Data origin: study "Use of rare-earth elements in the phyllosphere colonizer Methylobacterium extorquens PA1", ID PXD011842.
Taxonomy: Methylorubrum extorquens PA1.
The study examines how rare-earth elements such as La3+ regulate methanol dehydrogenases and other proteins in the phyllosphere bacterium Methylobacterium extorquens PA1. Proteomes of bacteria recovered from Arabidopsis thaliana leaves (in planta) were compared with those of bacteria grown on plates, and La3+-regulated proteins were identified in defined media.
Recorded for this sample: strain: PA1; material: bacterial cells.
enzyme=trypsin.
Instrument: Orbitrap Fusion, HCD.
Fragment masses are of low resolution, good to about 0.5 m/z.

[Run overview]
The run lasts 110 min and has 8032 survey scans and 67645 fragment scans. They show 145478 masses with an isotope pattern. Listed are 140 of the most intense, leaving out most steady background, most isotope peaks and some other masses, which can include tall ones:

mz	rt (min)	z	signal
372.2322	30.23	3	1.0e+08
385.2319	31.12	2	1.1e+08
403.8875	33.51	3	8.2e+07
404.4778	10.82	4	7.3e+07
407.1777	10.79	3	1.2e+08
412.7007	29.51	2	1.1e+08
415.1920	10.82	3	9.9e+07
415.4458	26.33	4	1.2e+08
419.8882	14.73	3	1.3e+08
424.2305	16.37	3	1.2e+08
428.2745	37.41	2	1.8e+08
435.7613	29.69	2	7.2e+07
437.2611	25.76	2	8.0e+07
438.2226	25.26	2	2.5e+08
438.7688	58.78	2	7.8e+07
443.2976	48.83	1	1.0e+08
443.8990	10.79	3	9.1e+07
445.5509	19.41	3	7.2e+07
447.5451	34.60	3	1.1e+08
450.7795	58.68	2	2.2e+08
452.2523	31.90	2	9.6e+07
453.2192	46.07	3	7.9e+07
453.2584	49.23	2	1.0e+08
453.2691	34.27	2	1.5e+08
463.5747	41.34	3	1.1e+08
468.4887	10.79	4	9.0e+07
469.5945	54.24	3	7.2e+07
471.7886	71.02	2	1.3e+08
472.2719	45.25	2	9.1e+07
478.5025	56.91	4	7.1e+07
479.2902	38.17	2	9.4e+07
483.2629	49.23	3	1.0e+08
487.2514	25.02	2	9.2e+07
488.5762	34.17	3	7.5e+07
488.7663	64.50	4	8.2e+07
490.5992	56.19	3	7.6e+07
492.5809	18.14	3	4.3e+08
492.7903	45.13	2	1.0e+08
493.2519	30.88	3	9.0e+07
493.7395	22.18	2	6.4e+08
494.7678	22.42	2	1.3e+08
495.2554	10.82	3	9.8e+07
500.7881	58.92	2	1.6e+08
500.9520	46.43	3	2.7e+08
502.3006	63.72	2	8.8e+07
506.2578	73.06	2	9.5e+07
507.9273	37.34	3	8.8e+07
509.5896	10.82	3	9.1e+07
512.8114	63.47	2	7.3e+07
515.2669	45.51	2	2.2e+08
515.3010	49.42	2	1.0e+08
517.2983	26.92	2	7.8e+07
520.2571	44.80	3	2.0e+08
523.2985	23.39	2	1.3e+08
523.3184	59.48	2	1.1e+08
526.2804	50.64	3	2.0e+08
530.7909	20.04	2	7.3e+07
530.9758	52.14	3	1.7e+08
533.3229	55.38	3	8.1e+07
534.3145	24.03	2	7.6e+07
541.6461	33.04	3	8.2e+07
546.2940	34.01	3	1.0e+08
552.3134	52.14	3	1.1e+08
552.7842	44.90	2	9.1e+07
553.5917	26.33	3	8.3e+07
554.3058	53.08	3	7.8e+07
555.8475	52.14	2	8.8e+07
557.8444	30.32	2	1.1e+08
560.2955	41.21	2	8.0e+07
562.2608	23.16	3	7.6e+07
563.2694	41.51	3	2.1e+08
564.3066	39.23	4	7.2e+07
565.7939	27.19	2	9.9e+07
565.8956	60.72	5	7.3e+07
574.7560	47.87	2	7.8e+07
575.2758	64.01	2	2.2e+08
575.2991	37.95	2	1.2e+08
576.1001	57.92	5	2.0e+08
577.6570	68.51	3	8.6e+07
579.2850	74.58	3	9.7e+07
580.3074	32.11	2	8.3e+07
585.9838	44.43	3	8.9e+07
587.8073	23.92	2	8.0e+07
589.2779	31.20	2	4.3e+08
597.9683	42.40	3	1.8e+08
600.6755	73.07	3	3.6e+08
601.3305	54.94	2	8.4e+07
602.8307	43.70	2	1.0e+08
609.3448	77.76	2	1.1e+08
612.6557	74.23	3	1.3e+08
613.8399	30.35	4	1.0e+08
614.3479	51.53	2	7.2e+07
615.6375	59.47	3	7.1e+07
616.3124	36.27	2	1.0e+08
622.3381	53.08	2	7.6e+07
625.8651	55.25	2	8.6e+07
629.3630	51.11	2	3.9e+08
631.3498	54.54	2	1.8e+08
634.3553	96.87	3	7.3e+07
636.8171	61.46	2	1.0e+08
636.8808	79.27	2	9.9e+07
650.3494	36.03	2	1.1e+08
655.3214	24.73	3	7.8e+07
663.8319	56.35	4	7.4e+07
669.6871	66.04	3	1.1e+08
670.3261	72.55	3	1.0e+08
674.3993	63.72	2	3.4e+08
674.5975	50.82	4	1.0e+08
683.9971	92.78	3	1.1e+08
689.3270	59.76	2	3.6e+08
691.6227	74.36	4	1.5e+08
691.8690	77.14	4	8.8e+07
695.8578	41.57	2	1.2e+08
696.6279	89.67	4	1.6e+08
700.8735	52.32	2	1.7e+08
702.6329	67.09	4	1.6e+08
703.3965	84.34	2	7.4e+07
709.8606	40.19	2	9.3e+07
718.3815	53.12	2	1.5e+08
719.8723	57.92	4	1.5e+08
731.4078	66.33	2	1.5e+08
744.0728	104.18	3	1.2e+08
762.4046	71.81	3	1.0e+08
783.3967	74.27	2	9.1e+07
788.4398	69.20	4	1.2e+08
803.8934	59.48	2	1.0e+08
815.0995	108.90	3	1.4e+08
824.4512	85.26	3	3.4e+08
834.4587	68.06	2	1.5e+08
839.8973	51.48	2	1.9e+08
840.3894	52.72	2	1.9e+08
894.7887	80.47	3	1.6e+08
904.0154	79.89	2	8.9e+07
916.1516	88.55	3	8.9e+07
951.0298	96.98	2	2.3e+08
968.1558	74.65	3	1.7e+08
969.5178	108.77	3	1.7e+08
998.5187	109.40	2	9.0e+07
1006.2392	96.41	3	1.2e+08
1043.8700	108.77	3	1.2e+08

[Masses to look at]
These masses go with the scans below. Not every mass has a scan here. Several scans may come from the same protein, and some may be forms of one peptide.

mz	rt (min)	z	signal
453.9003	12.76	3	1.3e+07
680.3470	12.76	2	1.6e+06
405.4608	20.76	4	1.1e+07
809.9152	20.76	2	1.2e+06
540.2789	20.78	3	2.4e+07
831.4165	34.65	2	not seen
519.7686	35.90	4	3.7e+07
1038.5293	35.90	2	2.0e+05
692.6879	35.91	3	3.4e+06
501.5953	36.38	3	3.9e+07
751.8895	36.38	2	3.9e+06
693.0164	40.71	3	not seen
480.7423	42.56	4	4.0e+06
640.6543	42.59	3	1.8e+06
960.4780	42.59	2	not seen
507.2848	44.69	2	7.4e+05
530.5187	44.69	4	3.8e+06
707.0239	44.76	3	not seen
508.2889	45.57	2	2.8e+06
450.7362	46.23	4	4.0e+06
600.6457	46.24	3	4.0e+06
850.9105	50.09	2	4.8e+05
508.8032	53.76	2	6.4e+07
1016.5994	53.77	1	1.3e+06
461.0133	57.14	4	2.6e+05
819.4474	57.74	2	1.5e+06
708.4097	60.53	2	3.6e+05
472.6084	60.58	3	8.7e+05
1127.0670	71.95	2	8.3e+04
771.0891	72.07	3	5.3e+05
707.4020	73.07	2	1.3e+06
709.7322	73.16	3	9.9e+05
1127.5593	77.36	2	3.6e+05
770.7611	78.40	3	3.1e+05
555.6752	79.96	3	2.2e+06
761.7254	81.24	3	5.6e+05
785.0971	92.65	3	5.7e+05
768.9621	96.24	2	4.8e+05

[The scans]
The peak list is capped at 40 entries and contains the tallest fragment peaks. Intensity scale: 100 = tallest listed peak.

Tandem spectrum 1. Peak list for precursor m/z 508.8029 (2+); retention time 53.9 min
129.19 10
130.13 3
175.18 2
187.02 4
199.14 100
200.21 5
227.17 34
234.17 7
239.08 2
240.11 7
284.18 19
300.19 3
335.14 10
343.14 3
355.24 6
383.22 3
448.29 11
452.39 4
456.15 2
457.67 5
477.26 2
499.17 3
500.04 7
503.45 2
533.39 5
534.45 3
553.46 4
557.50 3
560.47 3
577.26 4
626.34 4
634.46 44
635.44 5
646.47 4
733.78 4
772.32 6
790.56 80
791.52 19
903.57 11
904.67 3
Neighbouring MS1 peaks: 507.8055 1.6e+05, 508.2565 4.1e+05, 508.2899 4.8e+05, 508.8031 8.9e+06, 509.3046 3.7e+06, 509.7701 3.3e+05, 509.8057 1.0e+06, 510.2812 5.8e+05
Peptide call: LLGVGELTSK (0.99)
Source protein: Large ribosomal subunit protein uL15 (rplO, A9W4S1, Methylorubrum extorquens)
Annotated peaks:
mz,ion
129.19,y1-H2O+
199.14,a2+
227.17,b2+
234.17,y2+
284.18,b3+
335.14,y3+
355.24,a4+
383.22,b4+
448.29,y4+
452.39,y9++
577.26,y5+
634.46,y6+
635.44,y6+ M+1
772.32,y8-H2O+
790.56,y8+
791.52,y8+ M+1
903.57,y9+
904.67,y9+ M+1

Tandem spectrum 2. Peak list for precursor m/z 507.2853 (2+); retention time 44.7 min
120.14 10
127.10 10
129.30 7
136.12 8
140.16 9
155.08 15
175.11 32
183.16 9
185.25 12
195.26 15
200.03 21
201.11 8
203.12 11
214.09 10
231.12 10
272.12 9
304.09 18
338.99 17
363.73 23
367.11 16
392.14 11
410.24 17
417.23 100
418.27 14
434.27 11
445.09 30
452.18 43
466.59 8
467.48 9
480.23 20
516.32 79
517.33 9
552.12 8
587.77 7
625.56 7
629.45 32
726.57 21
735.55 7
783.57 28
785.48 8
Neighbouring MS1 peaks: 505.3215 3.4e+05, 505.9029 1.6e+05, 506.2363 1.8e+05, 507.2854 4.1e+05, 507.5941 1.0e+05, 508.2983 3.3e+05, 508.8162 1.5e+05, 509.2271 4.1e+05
Peptide call: ETGPLVLER (0.99)
Source protein: Aminotransferase class III-fold pyridoxal phosphate-dependent enzyme (KEC54_16230, A0AAX3W9N1, Methylorubrum extorquens)
Annotated peaks:
mz,ion
175.11,y1+
203.12,a2+
231.12,b2+
304.09,y2+
363.73,y6++
367.11,b4-H2O+
417.23,y3+
418.27,y3+ M+1
480.23,b5-H2O+
516.32,y4+
517.33,y4+ M+1
629.45,y5+
726.57,y6+
783.57,y7+

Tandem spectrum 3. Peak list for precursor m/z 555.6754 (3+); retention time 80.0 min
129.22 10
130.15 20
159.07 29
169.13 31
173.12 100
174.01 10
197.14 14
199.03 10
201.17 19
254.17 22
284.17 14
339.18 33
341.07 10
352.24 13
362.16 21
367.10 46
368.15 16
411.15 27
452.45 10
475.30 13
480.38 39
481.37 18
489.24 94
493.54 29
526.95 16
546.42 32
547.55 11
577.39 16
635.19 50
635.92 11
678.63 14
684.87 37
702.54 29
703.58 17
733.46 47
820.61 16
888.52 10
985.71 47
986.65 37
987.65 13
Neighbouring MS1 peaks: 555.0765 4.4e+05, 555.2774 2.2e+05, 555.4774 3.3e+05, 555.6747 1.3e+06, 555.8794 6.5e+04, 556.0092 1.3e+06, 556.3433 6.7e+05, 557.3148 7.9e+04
Peptide call: SIPVGLLPWGVAISKK (0.99)
Source protein: 40-residue YVTN family beta-propeller repeat protein (Q8GEK5, Methylorubrum extorquens)
Annotated peaks:
mz,ion
130.15,y1-NH3+
159.07,imm W
173.12,a2+
201.17,b2+
362.16,y3+
367.10,y10+++
475.30,y4+
489.24,y14+++
493.54,y9++
526.95,y15+++
546.42,y5+
547.55,y5+ M+1
635.19,y12++
684.87,y13++
702.54,y7+
703.58,y7+ M+1
888.52,y8+
985.71,y9+
986.65,y9+ M+1

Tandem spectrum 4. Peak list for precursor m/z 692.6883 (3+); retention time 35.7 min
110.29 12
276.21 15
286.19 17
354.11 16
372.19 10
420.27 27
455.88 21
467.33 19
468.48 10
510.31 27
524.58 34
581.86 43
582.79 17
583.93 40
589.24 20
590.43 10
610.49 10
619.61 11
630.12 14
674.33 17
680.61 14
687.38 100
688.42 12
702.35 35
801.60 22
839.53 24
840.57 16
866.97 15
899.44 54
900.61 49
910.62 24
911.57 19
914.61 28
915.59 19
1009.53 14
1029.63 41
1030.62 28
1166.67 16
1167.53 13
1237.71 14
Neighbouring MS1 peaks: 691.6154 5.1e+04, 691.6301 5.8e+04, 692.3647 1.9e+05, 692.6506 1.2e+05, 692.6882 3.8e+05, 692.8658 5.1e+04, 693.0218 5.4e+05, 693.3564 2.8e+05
Peptide call: RGFNNIHAHDLNEVNLGR (0.90)
Source protein: Large ribosomal subunit protein uL15 (rplO, A9W4S1, Methylorubrum extorquens)
Annotated peaks:
mz,ion
110.29,imm H
420.27,b7++ or b11-H2O+++
455.88,b8++
524.58,b9++
581.86,b10++
583.93,y10++
589.24,b5+
590.43,b5+ M+1
619.61,y11++
687.38,y6+
688.42,y6+ M+1
702.35,b6+
801.60,y7+ or y14++
839.53,b7+
840.57,b7+ M+1
910.62,b8+
914.61,y8+
915.59,y8+ M+1
1029.63,y9+
1030.62,y9+ M+1
1166.67,y10+
1167.53,y10+ M+1
1237.71,y11+

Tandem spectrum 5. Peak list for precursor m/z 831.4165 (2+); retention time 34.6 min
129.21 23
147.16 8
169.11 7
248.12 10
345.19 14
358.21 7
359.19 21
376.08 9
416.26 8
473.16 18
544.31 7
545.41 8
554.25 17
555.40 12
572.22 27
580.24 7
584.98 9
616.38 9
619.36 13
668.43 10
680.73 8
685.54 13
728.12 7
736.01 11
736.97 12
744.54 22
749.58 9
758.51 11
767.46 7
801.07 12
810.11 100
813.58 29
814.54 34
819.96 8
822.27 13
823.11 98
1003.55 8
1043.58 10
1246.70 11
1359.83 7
Peptide call: [Carbamyl]-MKLNEIRDNEGATK (0.85)
Source protein: Large ribosomal subunit protein uL15 (rplO, A9W4S1, Methylorubrum extorquens)
Annotated peaks:
mz,ion
129.21,y1-H2O+
248.12,y2+
358.21,y4-H2O+
376.08,y4+
416.26,b3+
619.36,y6+
680.73,y12++
744.54,a6+ or y13++
758.51,b13++
822.27,parent-H2O++
1003.55,y9+
1043.58,b8+
1246.70,y11+
1359.83,y12+

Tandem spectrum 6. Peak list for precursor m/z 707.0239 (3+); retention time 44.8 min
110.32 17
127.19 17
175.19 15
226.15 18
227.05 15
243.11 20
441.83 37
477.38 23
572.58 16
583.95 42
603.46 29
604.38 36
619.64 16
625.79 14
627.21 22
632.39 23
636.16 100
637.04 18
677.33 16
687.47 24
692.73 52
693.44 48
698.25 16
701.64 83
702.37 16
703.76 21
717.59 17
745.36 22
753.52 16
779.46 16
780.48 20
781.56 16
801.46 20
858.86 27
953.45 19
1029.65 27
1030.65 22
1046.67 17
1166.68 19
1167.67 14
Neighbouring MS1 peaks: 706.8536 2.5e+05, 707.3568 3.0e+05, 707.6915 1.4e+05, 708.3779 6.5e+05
Compared with scan 4, this peptide measures about 43.01 Da heavier. The peaks in common include scan 4's y6+, y9+, y10+, y10++ and y11++. Moved by the same mass, divided by the ion's charge: scan 4's b5+ to 632.39, b6+ to 745.36, b8+ to 953.45, b8++ to 477.38, b10++ to 603.46.
Peptide call: [Carbamyl]-RGFNNIHAHDLNEVNLGR (0.70)
Source protein: Large ribosomal subunit protein uL15 (rplO, A9W4S1, Methylorubrum extorquens), if the peptide is right
Annotated peaks:
mz,ion
175.19,y1+
441.83,b7++
477.38,b8++
583.95,y10++
603.46,b10++
604.38,a5+
619.64,y11++
632.39,b5+
687.47,y6+
745.36,b6+
801.46,y7+
858.86,y15++
953.45,b8+
1029.65,y9+
1030.65,y9+ M+1
1166.68,y10+
1167.67,y10+ M+1

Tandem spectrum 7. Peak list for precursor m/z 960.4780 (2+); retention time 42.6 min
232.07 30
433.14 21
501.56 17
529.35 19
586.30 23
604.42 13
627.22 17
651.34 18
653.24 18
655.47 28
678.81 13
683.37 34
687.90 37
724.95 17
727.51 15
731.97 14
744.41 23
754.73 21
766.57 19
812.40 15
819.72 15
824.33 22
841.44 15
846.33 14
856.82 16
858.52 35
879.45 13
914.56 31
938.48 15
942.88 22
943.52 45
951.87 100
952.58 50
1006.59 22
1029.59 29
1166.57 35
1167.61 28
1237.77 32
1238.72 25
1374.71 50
Against scan 4, the neutral mass is about 156.10 Da lighter. Recurring here: scan 4's y8+, y9+, y10+ and y11+. Shifted by that mass: scan 4's b5+ to 433.14 (b4+ here), b7+ to 683.37 (b6+ here).
Peptide call: GFNNIHAHDLNEVNLGR (0.99)
Source protein: Large ribosomal subunit protein uL15 (rplO, A9W4S1, Methylorubrum extorquens)
Annotated peaks:
mz,ion
232.07,y2+
433.14,b4+
529.35,b5-NH3+
655.47,a6+
683.37,b6+
687.90,y12++
744.41,y13++
858.52,y15++
914.56,y8+
951.87,parent-H2O++
1006.59,b9+
1029.59,y9+
1166.57,y10+
1167.61,y10+ M+1
1237.77,y11+
1238.72,y11+ M+1
1374.71,y12+

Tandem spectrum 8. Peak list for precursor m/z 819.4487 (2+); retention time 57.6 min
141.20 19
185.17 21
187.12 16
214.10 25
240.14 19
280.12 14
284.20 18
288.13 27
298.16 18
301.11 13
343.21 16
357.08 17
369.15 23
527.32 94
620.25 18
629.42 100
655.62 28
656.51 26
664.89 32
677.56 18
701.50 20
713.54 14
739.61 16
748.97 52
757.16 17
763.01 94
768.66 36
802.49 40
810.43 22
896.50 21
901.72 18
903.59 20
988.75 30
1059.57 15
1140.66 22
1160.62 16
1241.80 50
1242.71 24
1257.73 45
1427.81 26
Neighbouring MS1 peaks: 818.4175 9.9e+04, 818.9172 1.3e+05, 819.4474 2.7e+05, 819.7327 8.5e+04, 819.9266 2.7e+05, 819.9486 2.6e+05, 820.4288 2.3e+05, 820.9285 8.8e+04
Peptide call: IPSVTDEQIQPVGVR (0.99)
Source protein: 40-residue YVTN family beta-propeller repeat protein (Q8GEK5, Methylorubrum extorquens)
Annotated peaks:
mz,ion
280.12,b3-H2O+
298.16,b3+
369.15,a4+
527.32,y5+
655.62,y6+
763.01,y14++
768.66,y7+
810.43,parent-H2O++
896.50,y8+
1140.66,y10+
1241.80,y11+
1242.71,y11+ M+1
1427.81,y13+

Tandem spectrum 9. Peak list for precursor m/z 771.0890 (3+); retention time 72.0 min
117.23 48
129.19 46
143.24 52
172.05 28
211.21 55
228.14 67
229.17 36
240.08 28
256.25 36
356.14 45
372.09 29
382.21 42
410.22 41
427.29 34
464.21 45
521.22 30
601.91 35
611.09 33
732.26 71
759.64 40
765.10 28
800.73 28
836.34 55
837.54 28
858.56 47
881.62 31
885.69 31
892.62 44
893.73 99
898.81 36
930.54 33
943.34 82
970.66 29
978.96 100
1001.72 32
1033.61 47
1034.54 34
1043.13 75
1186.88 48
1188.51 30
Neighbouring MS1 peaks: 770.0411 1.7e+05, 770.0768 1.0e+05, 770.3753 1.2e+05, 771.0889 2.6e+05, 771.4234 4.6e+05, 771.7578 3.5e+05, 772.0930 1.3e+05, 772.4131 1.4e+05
Peptide call: VQQAVDAGKLDAN[Deamidated]AAVTVEALVK (0.50)
Source protein: Large ribosomal subunit protein uL15 (rplO, A9W4S1, Methylorubrum extorquens), if the peptide is right
Annotated peaks:
mz,ion
129.19,y1-H2O+
228.14,b2+
356.14,b3+
427.29,b4+
759.64,y7+
765.10,parent-H2O+++
800.73,y16++
836.34,y17++
858.56,y8+
893.73,y18++
943.34,y19++
978.96,y20++
1033.61,b21++
1186.88,y12+

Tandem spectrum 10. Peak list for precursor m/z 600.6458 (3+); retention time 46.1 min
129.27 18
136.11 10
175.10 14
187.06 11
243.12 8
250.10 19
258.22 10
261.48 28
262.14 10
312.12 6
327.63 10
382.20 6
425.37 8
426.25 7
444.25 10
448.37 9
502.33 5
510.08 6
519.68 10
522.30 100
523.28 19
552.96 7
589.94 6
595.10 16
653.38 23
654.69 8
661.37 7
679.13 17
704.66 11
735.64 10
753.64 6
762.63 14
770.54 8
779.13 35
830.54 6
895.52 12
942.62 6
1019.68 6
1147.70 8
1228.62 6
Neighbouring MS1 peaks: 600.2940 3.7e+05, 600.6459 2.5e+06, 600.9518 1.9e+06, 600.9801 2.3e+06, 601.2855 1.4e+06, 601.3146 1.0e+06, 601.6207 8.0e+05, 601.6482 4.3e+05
Peptide call: SGVSIKGFEGGQMPLHR (0.99)
Source protein: Large ribosomal subunit protein uL15 (rplO, A9W4S1, Methylorubrum extorquens)
Annotated peaks:
mz,ion
175.10,y1+
262.14,y4++
312.12,y2+
425.37,y3+
444.25,b5+
448.37,y8++
519.68,y14+++
522.30,y4+
523.28,y4+ M+1
552.96,y15+++
653.38,y5+
679.13,y12++
735.64,y13++
779.13,y14++
895.52,y8+
1019.68,b11+
1147.70,b12+
1228.62,y11+

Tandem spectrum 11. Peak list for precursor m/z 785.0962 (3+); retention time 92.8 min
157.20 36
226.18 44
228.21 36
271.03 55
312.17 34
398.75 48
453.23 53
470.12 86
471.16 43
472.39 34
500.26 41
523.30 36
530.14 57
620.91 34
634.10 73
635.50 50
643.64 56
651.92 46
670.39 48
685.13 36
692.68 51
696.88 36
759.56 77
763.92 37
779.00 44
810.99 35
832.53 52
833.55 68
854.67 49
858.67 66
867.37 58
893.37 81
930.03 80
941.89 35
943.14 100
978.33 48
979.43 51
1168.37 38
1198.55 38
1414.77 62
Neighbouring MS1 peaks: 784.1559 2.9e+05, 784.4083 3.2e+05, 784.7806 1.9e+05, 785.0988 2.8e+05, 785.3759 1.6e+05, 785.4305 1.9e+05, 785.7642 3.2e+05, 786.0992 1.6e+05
Peptide call: [Carbamyl]-VQQAVDAGKLDANAAVTVEALVK (0.40)
Source protein: Large ribosomal subunit protein uL15 (rplO, A9W4S1, Methylorubrum extorquens), if the peptide is right
Annotated peaks:
mz,ion
228.21,y2-H2O+
271.03,b2+
470.12,b4+
759.56,y7+
858.67,y8+
893.37,y18++
978.33,y20++

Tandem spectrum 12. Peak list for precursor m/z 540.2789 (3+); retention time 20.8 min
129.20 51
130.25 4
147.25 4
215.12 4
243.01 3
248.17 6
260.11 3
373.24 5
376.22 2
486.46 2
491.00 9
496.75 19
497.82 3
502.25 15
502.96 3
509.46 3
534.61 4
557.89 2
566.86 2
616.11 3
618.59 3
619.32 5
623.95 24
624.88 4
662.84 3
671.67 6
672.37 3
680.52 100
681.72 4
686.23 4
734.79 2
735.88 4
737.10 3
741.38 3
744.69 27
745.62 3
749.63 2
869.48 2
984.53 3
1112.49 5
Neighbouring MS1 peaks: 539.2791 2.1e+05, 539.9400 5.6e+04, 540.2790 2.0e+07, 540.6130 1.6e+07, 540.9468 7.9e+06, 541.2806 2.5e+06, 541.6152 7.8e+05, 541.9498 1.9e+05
Compared with scan 5, the neutral mass is about 43.00 Da lighter. Shared peaks include scan 5's y2+, y4+, y6+ and y12++. Moved by the same mass: scan 5's b3+ to 373.24.
Peptide call: MKLNEIRDNEGATK (0.99)
Source protein: Large ribosomal subunit protein uL15 (rplO, A9W4S1, Methylorubrum extorquens)
Annotated peaks:
mz,ion
129.20,y1-H2O+
147.25,y1+
248.17,y2+
260.11,b2+
373.24,b3+
376.22,y4+
491.00,y13-H2O+++ or y13-NH3+++
496.75,y13+++
502.25,y9++
566.86,y10++
619.32,y6+
623.95,y11++
680.52,y12++
744.69,y13++

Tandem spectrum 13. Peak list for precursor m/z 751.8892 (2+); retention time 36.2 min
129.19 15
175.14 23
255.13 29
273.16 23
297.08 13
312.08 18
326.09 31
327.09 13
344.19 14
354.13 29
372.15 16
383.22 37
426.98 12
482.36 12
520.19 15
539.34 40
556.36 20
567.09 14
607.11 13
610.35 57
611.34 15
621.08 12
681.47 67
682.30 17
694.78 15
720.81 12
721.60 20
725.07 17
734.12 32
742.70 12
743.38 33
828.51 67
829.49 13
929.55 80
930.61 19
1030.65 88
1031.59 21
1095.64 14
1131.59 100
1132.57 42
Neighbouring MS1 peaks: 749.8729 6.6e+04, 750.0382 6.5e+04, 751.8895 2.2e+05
Peptide call: AGGSVTTTFAAGVAHR (0.99)
Source protein: Large ribosomal subunit protein uL15 (rplO, A9W4S1, Methylorubrum extorquens)
Annotated peaks:
mz,ion
129.19,b2+
175.14,y1+
255.13,b4-H2O+
273.16,b4+
312.08,y2+
344.19,a5+
354.13,b5-H2O+
372.15,b5+
383.22,y3+
482.36,y4+
539.34,y5+
556.36,b7-H2O+
610.35,y6+
611.34,y6+ M+1
681.47,y7+
682.30,y7+ M+1
743.38,parent-H2O++
828.51,y8+
829.49,y8+ M+1
929.55,y9+
930.61,y9+ M+1
1030.65,y10+
1031.59,y10+ M+1
1131.59,y11+
1132.57,y11+ M+1

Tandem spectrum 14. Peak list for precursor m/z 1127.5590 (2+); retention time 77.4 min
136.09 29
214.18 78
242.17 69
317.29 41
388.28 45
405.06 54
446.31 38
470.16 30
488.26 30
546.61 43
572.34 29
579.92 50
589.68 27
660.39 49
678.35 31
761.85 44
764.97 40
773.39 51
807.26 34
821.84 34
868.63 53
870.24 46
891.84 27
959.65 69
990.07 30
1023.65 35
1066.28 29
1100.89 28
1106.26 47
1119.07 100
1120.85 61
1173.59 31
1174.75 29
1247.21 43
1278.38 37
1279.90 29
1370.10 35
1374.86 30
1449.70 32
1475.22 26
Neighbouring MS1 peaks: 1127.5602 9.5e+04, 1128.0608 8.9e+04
Peptide call: QLYTTN[Deamidated]GTSNDVSVIDVEGLK (0.80); or QLYTTNGTSN[Deamidated]DVSVIDVEGLK (0.10)
Too few site-determining ions to place the modification firmly.
Source protein: 40-residue YVTN family beta-propeller repeat protein (Q8GEK5, Methylorubrum extorquens)
Annotated peaks for the leading candidate:
mz,ion
136.09,imm Y
214.18,a2+
242.17,b2+
317.29,y3+
388.28,b3-NH3+
446.31,y4+
488.26,b4-H2O+
660.39,y6+
773.39,y7+
959.65,y9+
1173.59,y11+
1374.86,y13+

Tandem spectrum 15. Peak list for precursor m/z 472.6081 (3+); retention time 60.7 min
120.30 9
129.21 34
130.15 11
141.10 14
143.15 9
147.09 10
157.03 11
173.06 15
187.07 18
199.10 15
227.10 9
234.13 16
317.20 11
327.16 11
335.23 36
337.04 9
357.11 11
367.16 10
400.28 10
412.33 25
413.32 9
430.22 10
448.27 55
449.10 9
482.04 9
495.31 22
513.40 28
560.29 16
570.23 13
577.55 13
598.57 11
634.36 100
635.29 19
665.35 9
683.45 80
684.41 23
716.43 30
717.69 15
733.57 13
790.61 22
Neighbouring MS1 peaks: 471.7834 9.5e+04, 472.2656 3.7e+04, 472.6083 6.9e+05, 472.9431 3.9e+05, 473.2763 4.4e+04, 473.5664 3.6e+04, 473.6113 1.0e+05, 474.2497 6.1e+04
Relative to scan 1, the neutral mass is about 399.21 Da heavier. The peaks in common include scan 1's y2+, y3+, y4+, y6+ and y8+. Shifted by that mass: that scan's b3+ to 683.45 (b7+ here).
Peptide call: DGVKLLGVGELTSK (0.99)
Source protein: Large ribosomal subunit protein uL15 (rplO, A9W4S1, Methylorubrum extorquens)
Annotated peaks:
mz,ion
129.21,y1-H2O+
147.09,y1+
173.06,b2+
234.13,y2+
317.20,y3-H2O+
335.23,y3+
367.16,y7++
400.28,b4+
448.27,y4+
449.10,y4+ M+1
495.31,b5-H2O+
513.40,b5+
560.29,y5-NH3+
634.36,y6+
683.45,b7+
684.41,b7+ M+1
716.43,y7-NH3+
733.57,y7+
790.61,y8+

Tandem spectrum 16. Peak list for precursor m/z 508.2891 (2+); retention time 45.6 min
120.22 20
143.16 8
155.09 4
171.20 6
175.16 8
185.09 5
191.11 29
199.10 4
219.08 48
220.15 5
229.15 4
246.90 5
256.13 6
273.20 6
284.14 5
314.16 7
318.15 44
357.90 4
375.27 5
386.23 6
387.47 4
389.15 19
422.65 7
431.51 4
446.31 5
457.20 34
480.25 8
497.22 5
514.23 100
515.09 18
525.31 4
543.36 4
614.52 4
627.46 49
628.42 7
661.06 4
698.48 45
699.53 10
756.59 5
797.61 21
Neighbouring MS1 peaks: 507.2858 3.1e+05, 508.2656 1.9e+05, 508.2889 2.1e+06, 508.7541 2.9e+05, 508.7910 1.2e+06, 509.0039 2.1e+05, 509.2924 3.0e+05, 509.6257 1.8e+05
Peptide call: AFVALGPANR (0.99)
Source protein: 40-residue YVTN family beta-propeller repeat protein (Q8GEK5, Methylorubrum extorquens)
Annotated peaks:
mz,ion
120.22,imm F
175.16,y1+
191.11,a2+
219.08,b2+
314.16,y6++
318.15,b3+
389.15,b4+
457.20,y4+
497.22,y5-NH3+
514.23,y5+
515.09,y5+ M+1
627.46,y6+
698.48,y7+
699.53,y7+ M+1
797.61,y8+

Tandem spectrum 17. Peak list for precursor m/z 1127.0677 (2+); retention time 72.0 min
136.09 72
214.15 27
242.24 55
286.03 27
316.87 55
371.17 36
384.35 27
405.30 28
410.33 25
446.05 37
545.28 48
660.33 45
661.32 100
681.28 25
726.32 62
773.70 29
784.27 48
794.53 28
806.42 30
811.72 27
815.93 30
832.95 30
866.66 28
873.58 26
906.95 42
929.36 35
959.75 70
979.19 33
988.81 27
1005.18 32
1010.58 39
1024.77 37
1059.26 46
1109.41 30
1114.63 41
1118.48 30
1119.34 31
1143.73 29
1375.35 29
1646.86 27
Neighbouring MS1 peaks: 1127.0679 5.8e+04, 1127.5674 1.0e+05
Peptide call: QLYTTNGTSNDVSVIDVEGLK (0.90)
Source protein: 40-residue YVTN family beta-propeller repeat protein (Q8GEK5, Methylorubrum extorquens)
Annotated peaks:
mz,ion
136.09,imm Y
214.15,a2+
242.24,b2+ or y2-H2O+
405.30,b3+
446.05,y4+
545.28,y5+
660.33,y6+
773.70,y7+
959.75,y9+
1646.86,y16+

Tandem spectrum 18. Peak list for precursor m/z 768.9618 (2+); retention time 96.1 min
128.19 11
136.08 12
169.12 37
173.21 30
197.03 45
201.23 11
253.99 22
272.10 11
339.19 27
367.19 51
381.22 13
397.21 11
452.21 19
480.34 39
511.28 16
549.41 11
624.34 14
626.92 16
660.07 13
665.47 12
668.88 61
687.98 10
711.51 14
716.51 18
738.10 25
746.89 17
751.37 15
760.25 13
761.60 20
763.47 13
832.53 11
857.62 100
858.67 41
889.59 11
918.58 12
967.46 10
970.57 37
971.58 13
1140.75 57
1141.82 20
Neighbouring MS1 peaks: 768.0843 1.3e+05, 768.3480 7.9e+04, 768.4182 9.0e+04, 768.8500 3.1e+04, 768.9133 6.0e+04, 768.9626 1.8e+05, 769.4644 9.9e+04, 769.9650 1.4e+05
Peptide call: SIPVGLLPWGVAISK (0.90)
Source protein: 40-residue YVTN family beta-propeller repeat protein (Q8GEK5, Methylorubrum extorquens)
Annotated peaks:
mz,ion
173.21,a2+
201.23,b2+
397.21,b4+
549.41,b6-H2O+
660.07,y13-H2O++
668.88,y13++
857.62,y8+
858.67,y8+ M+1
970.57,y9+
971.58,y9+ M+1
1140.75,y11+
1141.82,y11+ M+1

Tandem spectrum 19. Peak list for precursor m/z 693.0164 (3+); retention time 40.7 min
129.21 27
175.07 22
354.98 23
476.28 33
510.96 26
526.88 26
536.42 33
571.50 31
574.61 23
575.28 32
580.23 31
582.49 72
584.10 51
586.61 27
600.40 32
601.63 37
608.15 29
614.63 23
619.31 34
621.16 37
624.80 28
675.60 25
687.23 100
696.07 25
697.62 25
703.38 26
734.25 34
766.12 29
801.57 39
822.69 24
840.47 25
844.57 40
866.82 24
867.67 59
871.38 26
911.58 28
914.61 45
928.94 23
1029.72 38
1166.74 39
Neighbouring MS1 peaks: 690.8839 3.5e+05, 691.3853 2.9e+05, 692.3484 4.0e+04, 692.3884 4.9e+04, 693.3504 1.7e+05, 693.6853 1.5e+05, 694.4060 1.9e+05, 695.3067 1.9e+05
Relative to scan 4, the neutral mass is about 0.98 Da heavier. Recurring here: that scan's y8+, y9+, y10+, y10++ and y11++.
Peptide call: RGFN[Deamidated]NIHAHDLNEVNLGR (0.85); or RGFNN[Deamidated]IHAHDLNEVNLGR (0.10)
Too few site-determining ions to place the modification firmly.
Source protein: Large ribosomal subunit protein uL15 (rplO, A9W4S1, Methylorubrum extorquens)
Annotated peaks for the leading candidate:
mz,ion
129.21,a1+
476.28,b4+
582.49,b10++
584.10,y10++
619.31,y11++
696.07,b12++
703.38,b6+
801.57,y7+
840.47,b7+
866.82,b15++
911.58,b8+
914.61,y8+
1029.72,y9+
1166.74,y10+

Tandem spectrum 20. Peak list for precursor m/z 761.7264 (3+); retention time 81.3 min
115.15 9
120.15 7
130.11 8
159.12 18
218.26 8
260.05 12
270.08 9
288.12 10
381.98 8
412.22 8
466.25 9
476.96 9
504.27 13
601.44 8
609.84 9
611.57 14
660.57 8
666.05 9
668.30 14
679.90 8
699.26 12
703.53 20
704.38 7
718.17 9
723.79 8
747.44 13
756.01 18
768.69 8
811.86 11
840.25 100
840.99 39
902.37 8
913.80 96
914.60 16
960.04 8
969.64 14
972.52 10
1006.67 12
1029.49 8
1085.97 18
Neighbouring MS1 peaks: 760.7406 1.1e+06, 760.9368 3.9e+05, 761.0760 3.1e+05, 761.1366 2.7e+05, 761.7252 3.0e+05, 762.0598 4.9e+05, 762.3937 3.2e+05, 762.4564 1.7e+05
Peptide call: LGTWFGSEALGMRPNTLSFAK (0.99)
Source protein: Aminotransferase class III-fold pyridoxal phosphate-dependent enzyme (KEC54_16230, A0AAX3W9N1, Methylorubrum extorquens)
Annotated peaks:
mz,ion
120.15,imm F
130.11,y1-NH3+
159.12,imm W
218.26,y2+
611.57,y11++
668.30,y12++
703.53,y13++
756.01,parent-H2O+++
811.86,y15++
840.25,y16++
913.80,y17++
960.04,b18++
1006.67,y18++
1085.97,y20++

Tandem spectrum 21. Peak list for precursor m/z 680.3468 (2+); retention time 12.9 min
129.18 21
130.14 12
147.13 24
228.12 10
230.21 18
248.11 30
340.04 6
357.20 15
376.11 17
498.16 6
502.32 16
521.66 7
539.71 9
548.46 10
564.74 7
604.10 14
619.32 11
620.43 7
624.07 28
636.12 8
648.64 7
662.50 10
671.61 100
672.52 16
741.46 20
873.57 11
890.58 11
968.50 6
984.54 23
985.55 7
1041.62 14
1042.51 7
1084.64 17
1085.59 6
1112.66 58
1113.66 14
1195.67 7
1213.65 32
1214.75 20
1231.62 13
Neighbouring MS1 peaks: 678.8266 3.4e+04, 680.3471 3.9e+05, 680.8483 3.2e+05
Against scan 12, the neutral mass is about 259.14 Da lighter. Shared peaks include that scan's y1+, y2+, y6+, y9++ and y11++.
Peptide call: LNEIRDNEGATK (0.99)
Source protein: Large ribosomal subunit protein uL15 (rplO, A9W4S1, Methylorubrum extorquens)
Annotated peaks:
mz,ion
129.18,y1-H2O+
147.13,y1+
228.12,b2+
230.21,y2-H2O+
248.11,y2+
357.20,b3+
502.32,y9++
619.32,y6+
624.07,y11++
671.61,parent-H2O++
741.46,b6+
890.58,y8+
984.54,b8+
1041.62,b9+
1042.51,b9+ M+1
1084.64,a10+
1112.66,b10+
1113.66,b10+ M+1
1195.67,b11-H2O+
1213.65,b11+
1214.75,b11+ M+1

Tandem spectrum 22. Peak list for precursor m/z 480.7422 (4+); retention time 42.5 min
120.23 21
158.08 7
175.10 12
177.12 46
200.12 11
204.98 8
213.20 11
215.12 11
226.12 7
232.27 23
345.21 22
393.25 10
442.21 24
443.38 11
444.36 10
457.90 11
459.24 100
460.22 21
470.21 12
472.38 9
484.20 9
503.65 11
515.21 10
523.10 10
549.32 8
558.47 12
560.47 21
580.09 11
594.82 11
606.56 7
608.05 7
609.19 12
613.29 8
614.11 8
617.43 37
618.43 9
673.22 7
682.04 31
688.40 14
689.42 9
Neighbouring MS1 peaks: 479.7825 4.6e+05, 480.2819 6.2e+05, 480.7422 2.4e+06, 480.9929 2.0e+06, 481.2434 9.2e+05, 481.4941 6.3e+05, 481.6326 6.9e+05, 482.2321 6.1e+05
Peptide call: GFNNIHAHDLNEVNLGR (0.99)
Source protein: Large ribosomal subunit protein uL15 (rplO, A9W4S1, Methylorubrum extorquens)
Annotated peaks:
mz,ion
158.08,y1-NH3+
175.10,y1+
177.12,a2+
204.98,b2+
215.12,y2-NH3+
232.27,y2+
345.21,y3+
442.21,y4-NH3+
457.90,y8++
459.24,y4+
460.22,y4+ M+1
503.65,b9++
515.21,y9++
558.47,y5+
560.47,b10++
617.43,b11++
682.04,b12++

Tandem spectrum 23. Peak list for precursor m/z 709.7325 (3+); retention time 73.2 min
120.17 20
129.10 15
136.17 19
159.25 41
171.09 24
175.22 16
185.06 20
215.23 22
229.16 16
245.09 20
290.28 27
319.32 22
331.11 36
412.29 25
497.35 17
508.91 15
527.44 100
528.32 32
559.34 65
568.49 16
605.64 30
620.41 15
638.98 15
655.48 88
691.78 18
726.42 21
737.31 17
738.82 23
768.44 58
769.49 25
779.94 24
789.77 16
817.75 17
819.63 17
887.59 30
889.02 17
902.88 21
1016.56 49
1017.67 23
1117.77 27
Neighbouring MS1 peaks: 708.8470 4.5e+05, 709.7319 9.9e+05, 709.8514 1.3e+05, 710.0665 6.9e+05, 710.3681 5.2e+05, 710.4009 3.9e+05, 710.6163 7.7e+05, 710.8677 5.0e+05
Relative to scan 8, this peptide measures about 489.29 Da heavier. Shared peaks include that scan's y5+, y6+ and y7+.
Peptide call: ITFKIPSVTDEQIQPVGVR (0.90)
Source protein: 40-residue YVTN family beta-propeller repeat protein (Q8GEK5, Methylorubrum extorquens)
Annotated peaks:
mz,ion
120.17,imm F
175.22,y1+
215.23,b2+
331.11,y3+
412.29,y4-H2O+
527.44,y5+
528.32,y5+ M+1
655.48,y6+
737.31,b13++
768.44,y7+
819.63,y15++

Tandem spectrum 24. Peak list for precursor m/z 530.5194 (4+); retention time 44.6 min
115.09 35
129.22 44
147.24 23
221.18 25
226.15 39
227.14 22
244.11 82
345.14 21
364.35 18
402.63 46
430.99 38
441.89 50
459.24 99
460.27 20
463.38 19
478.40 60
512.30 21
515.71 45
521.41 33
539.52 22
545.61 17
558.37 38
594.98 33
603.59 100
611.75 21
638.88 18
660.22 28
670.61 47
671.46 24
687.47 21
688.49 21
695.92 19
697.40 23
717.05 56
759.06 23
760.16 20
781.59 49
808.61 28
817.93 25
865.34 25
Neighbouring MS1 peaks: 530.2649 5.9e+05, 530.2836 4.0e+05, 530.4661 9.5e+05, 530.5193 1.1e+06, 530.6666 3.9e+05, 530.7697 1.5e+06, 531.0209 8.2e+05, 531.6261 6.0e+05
Against scan 4, the neutral mass is about 43.01 Da heavier. The peaks in common include scan 4's y6+. Shifted by that mass, divided by the ion's charge: scan 4's b9++ to 545.61, b10++ to 603.59.
Peptide call: [Carbamyl]-RGFNNIHAHDLNEVNLGR (0.50)
Source protein: Large ribosomal subunit protein uL15 (rplO, A9W4S1, Methylorubrum extorquens), if the peptide is right
Annotated peaks:
mz,ion
129.22,b2++
345.14,y3+
364.35,b9+++ or b6-H2O++
402.63,b10+++
441.89,b7++
459.24,y4+
460.27,y4+ M+1
478.40,b12+++
515.71,y9++
521.41,b13+++
545.61,b9++
558.37,y5+
603.59,b10++
660.22,b11++
687.47,y6+
717.05,b12++
781.59,b13++
865.34,b7-NH3+

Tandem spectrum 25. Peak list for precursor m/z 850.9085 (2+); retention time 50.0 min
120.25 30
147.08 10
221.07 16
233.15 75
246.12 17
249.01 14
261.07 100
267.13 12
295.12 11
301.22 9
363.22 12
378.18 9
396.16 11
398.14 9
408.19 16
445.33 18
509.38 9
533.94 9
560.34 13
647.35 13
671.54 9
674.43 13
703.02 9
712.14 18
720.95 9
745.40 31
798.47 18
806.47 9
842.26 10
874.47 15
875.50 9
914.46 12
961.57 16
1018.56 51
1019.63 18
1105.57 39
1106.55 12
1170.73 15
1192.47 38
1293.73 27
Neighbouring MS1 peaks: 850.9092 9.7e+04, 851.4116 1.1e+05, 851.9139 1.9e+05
Peptide call: IFFTSSGSEANDAQVK (0.99)
Source protein: Aminotransferase class III-fold pyridoxal phosphate-dependent enzyme (KEC54_16230, A0AAX3W9N1, Methylorubrum extorquens)
Annotated peaks:
mz,ion
120.25,imm F
147.08,y1+
233.15,a2+
246.12,y2+
261.07,b2+
408.19,b3+
445.33,y4+
509.38,b4+
560.34,y5+
647.35,y13++
674.43,y6+
720.95,y14++
745.40,y7+
842.26,parent-H2O++
874.47,y8+
875.50,y8+ M+1
961.57,y9+
1018.56,y10+
1019.63,y10+ M+1
1105.57,y11+
1106.55,y11+ M+1
1192.47,y12+
1293.73,y13+

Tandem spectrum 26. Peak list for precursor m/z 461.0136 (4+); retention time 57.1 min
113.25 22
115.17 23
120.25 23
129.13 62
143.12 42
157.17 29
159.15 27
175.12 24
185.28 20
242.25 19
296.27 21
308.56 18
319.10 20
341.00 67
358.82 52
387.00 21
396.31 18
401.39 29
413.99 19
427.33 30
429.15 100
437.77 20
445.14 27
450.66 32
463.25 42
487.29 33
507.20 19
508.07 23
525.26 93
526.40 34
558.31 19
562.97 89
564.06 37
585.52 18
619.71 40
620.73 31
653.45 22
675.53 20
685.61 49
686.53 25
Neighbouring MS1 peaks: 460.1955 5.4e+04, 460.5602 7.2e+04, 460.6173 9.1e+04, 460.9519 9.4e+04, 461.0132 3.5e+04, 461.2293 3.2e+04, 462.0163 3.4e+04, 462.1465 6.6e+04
Peptide call: GMGLIGGIEIVADKPSKR (0.99)
Source protein: Aminotransferase class III-fold pyridoxal phosphate-dependent enzyme (KEC54_16230, A0AAX3W9N1, Methylorubrum extorquens)
Annotated peaks:
mz,ion
157.17,y1-H2O+
175.12,y1+
401.39,y7++
487.29,y4+
507.20,y9++
558.31,a7+
685.61,y13++

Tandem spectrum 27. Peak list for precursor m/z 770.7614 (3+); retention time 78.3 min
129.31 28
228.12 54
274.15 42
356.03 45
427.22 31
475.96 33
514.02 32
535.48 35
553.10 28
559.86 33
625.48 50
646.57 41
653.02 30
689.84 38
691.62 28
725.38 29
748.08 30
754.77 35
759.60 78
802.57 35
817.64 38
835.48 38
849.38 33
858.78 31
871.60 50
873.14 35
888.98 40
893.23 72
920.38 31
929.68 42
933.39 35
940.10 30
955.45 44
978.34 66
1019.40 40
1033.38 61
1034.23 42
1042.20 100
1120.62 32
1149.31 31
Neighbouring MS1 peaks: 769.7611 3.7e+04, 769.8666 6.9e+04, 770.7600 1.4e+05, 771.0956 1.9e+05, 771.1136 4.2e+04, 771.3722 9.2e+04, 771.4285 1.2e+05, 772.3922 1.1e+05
Peptide call: VQQAVDAGKLDANAAVTVEALVK (0.90)
Source protein: Large ribosomal subunit protein uL15 (rplO, A9W4S1, Methylorubrum extorquens)
Annotated peaks:
mz,ion
129.31,y1-H2O+
228.12,b2+
427.22,b4+
691.62,b14++
759.60,y7+
835.48,y17++
858.78,y8+
893.23,y18++
929.68,y9+
978.34,y20++
1033.38,b21++
1042.20,y21++

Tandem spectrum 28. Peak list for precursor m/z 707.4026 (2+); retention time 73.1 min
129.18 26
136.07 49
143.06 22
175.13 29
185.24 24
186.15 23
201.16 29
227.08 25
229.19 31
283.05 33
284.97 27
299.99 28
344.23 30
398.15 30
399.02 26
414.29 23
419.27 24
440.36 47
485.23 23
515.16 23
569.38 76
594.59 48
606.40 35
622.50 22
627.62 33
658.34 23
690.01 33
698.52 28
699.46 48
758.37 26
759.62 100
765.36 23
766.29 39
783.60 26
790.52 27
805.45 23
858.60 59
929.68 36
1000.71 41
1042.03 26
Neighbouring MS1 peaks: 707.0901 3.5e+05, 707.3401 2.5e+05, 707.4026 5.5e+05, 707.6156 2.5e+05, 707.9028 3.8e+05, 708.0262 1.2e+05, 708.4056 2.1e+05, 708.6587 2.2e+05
Against scan 27, the neutral mass is about 896.47 Da lighter. The peaks in common include that scan's y7+, y8+ and y9+.
Peptide call: LDANAAVTVEALVK (0.99)
Source protein: Large ribosomal subunit protein uL15 (rplO, A9W4S1, Methylorubrum extorquens)
Annotated peaks:
mz,ion
129.18,y1-H2O+
201.16,a2+
229.19,b2+
414.29,b4+
485.23,b5+
698.52,parent-H2O++
759.62,y7+
858.60,y8+
929.68,y9+
1000.71,y10+

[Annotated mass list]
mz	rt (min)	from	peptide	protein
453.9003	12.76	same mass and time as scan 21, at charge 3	LNEIRDNEGATK	rplO
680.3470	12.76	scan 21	LNEIRDNEGATK	rplO
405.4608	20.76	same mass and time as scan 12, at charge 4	MKLNEIRDNEGATK	rplO
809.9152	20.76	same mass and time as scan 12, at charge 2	MKLNEIRDNEGATK	rplO
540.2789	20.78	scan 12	MKLNEIRDNEGATK	rplO
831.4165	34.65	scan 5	[Carbamyl]-MKLNEIRDNEGATK	rplO
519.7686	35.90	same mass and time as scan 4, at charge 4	RGFNNIHAHDLNEVNLGR	rplO
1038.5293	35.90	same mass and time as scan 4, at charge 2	RGFNNIHAHDLNEVNLGR	rplO
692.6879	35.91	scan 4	RGFNNIHAHDLNEVNLGR	rplO
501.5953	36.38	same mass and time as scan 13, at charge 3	AGGSVTTTFAAGVAHR	rplO
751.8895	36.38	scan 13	AGGSVTTTFAAGVAHR	rplO
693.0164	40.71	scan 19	RGFN[Deamidated]NIHAHDLNEVNLGR (site uncertain)	rplO
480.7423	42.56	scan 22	GFNNIHAHDLNEVNLGR	rplO
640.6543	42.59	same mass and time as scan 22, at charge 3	GFNNIHAHDLNEVNLGR	rplO
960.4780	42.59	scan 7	GFNNIHAHDLNEVNLGR	rplO
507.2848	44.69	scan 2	ETGPLVLER	Aminotransferase class III-fold pyridoxal phosphate-dependent enzyme (A0AAX3W9N1)
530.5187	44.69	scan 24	[Carbamyl]-RGFNNIHAHDLNEVNLGR (uncertain)	rplO, if the peptide is right
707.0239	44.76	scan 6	[Carbamyl]-RGFNNIHAHDLNEVNLGR (uncertain)	rplO, if the peptide is right
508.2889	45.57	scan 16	AFVALGPANR	40-residue YVTN family beta-propeller repeat protein (Q8GEK5)
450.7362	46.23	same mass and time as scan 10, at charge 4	SGVSIKGFEGGQMPLHR	rplO
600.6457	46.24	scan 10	SGVSIKGFEGGQMPLHR	rplO
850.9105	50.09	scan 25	IFFTSSGSEANDAQVK	Aminotransferase class III-fold pyridoxal phosphate-dependent enzyme (A0AAX3W9N1)
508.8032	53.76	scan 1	LLGVGELTSK	rplO
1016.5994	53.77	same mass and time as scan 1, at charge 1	LLGVGELTSK	rplO
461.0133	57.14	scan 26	GMGLIGGIEIVADKPSKR	Aminotransferase class III-fold pyridoxal phosphate-dependent enzyme (A0AAX3W9N1)
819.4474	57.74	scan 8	IPSVTDEQIQPVGVR	40-residue YVTN family beta-propeller repeat protein (Q8GEK5)
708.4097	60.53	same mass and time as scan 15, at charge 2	DGVKLLGVGELTSK	rplO
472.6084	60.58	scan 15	DGVKLLGVGELTSK	rplO
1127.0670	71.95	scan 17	QLYTTNGTSNDVSVIDVEGLK	40-residue YVTN family beta-propeller repeat protein (Q8GEK5)
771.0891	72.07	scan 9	VQQAVDAGKLDAN[Deamidated]AAVTVEALVK (uncertain)	rplO, if the peptide is right
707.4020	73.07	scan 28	LDANAAVTVEALVK	rplO
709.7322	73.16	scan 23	ITFKIPSVTDEQIQPVGVR	40-residue YVTN family beta-propeller repeat protein (Q8GEK5)
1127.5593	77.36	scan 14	QLYTTN[Deamidated]GTSNDVSVIDVEGLK (site uncertain)	40-residue YVTN family beta-propeller repeat protein (Q8GEK5)
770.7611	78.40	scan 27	VQQAVDAGKLDANAAVTVEALVK	rplO
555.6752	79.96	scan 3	SIPVGLLPWGVAISKK	40-residue YVTN family beta-propeller repeat protein (Q8GEK5)
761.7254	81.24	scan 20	LGTWFGSEALGMRPNTLSFAK	Aminotransferase class III-fold pyridoxal phosphate-dependent enzyme (A0AAX3W9N1)
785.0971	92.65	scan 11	[Carbamyl]-VQQAVDAGKLDANAAVTVEALVK (only a guess)	rplO, if the peptide is right
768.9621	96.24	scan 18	SIPVGLLPWGVAISK	40-residue YVTN family beta-propeller repeat protein (Q8GEK5)

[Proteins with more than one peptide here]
- Scans 1, 4, 5, 7, 10, 12, 13, 15, 19, 21, 22, 27 and 28: 10 peptides of Large ribosomal subunit protein uL15 (rplO, A9W4S1, Methylorubrum extorquens). These scans cover residues 1-14, 42-58, 63-103, 112-125 and 144-159 of its 169 residues. Scans 6, 9, 11 and 24 may belong here too.
- Scans 2, 20, 25 and 26: 4 peptides of Aminotransferase class III-fold pyridoxal phosphate-dependent enzyme (KEC54_16230, A0AAX3W9N1, Methylorubrum extorquens). These scans cover residues 25-33, 109-124, 264-284 and 373-390 of its 463 residues.
- Scans 3, 8, 14, 16, 17, 18 and 23: 6 peptides of 40-residue YVTN family beta-propeller repeat protein (Q8GEK5, Methylorubrum extorquens). These scans cover residues 222-240, 248-257, 289-309 and 313-328 of its 328 residues.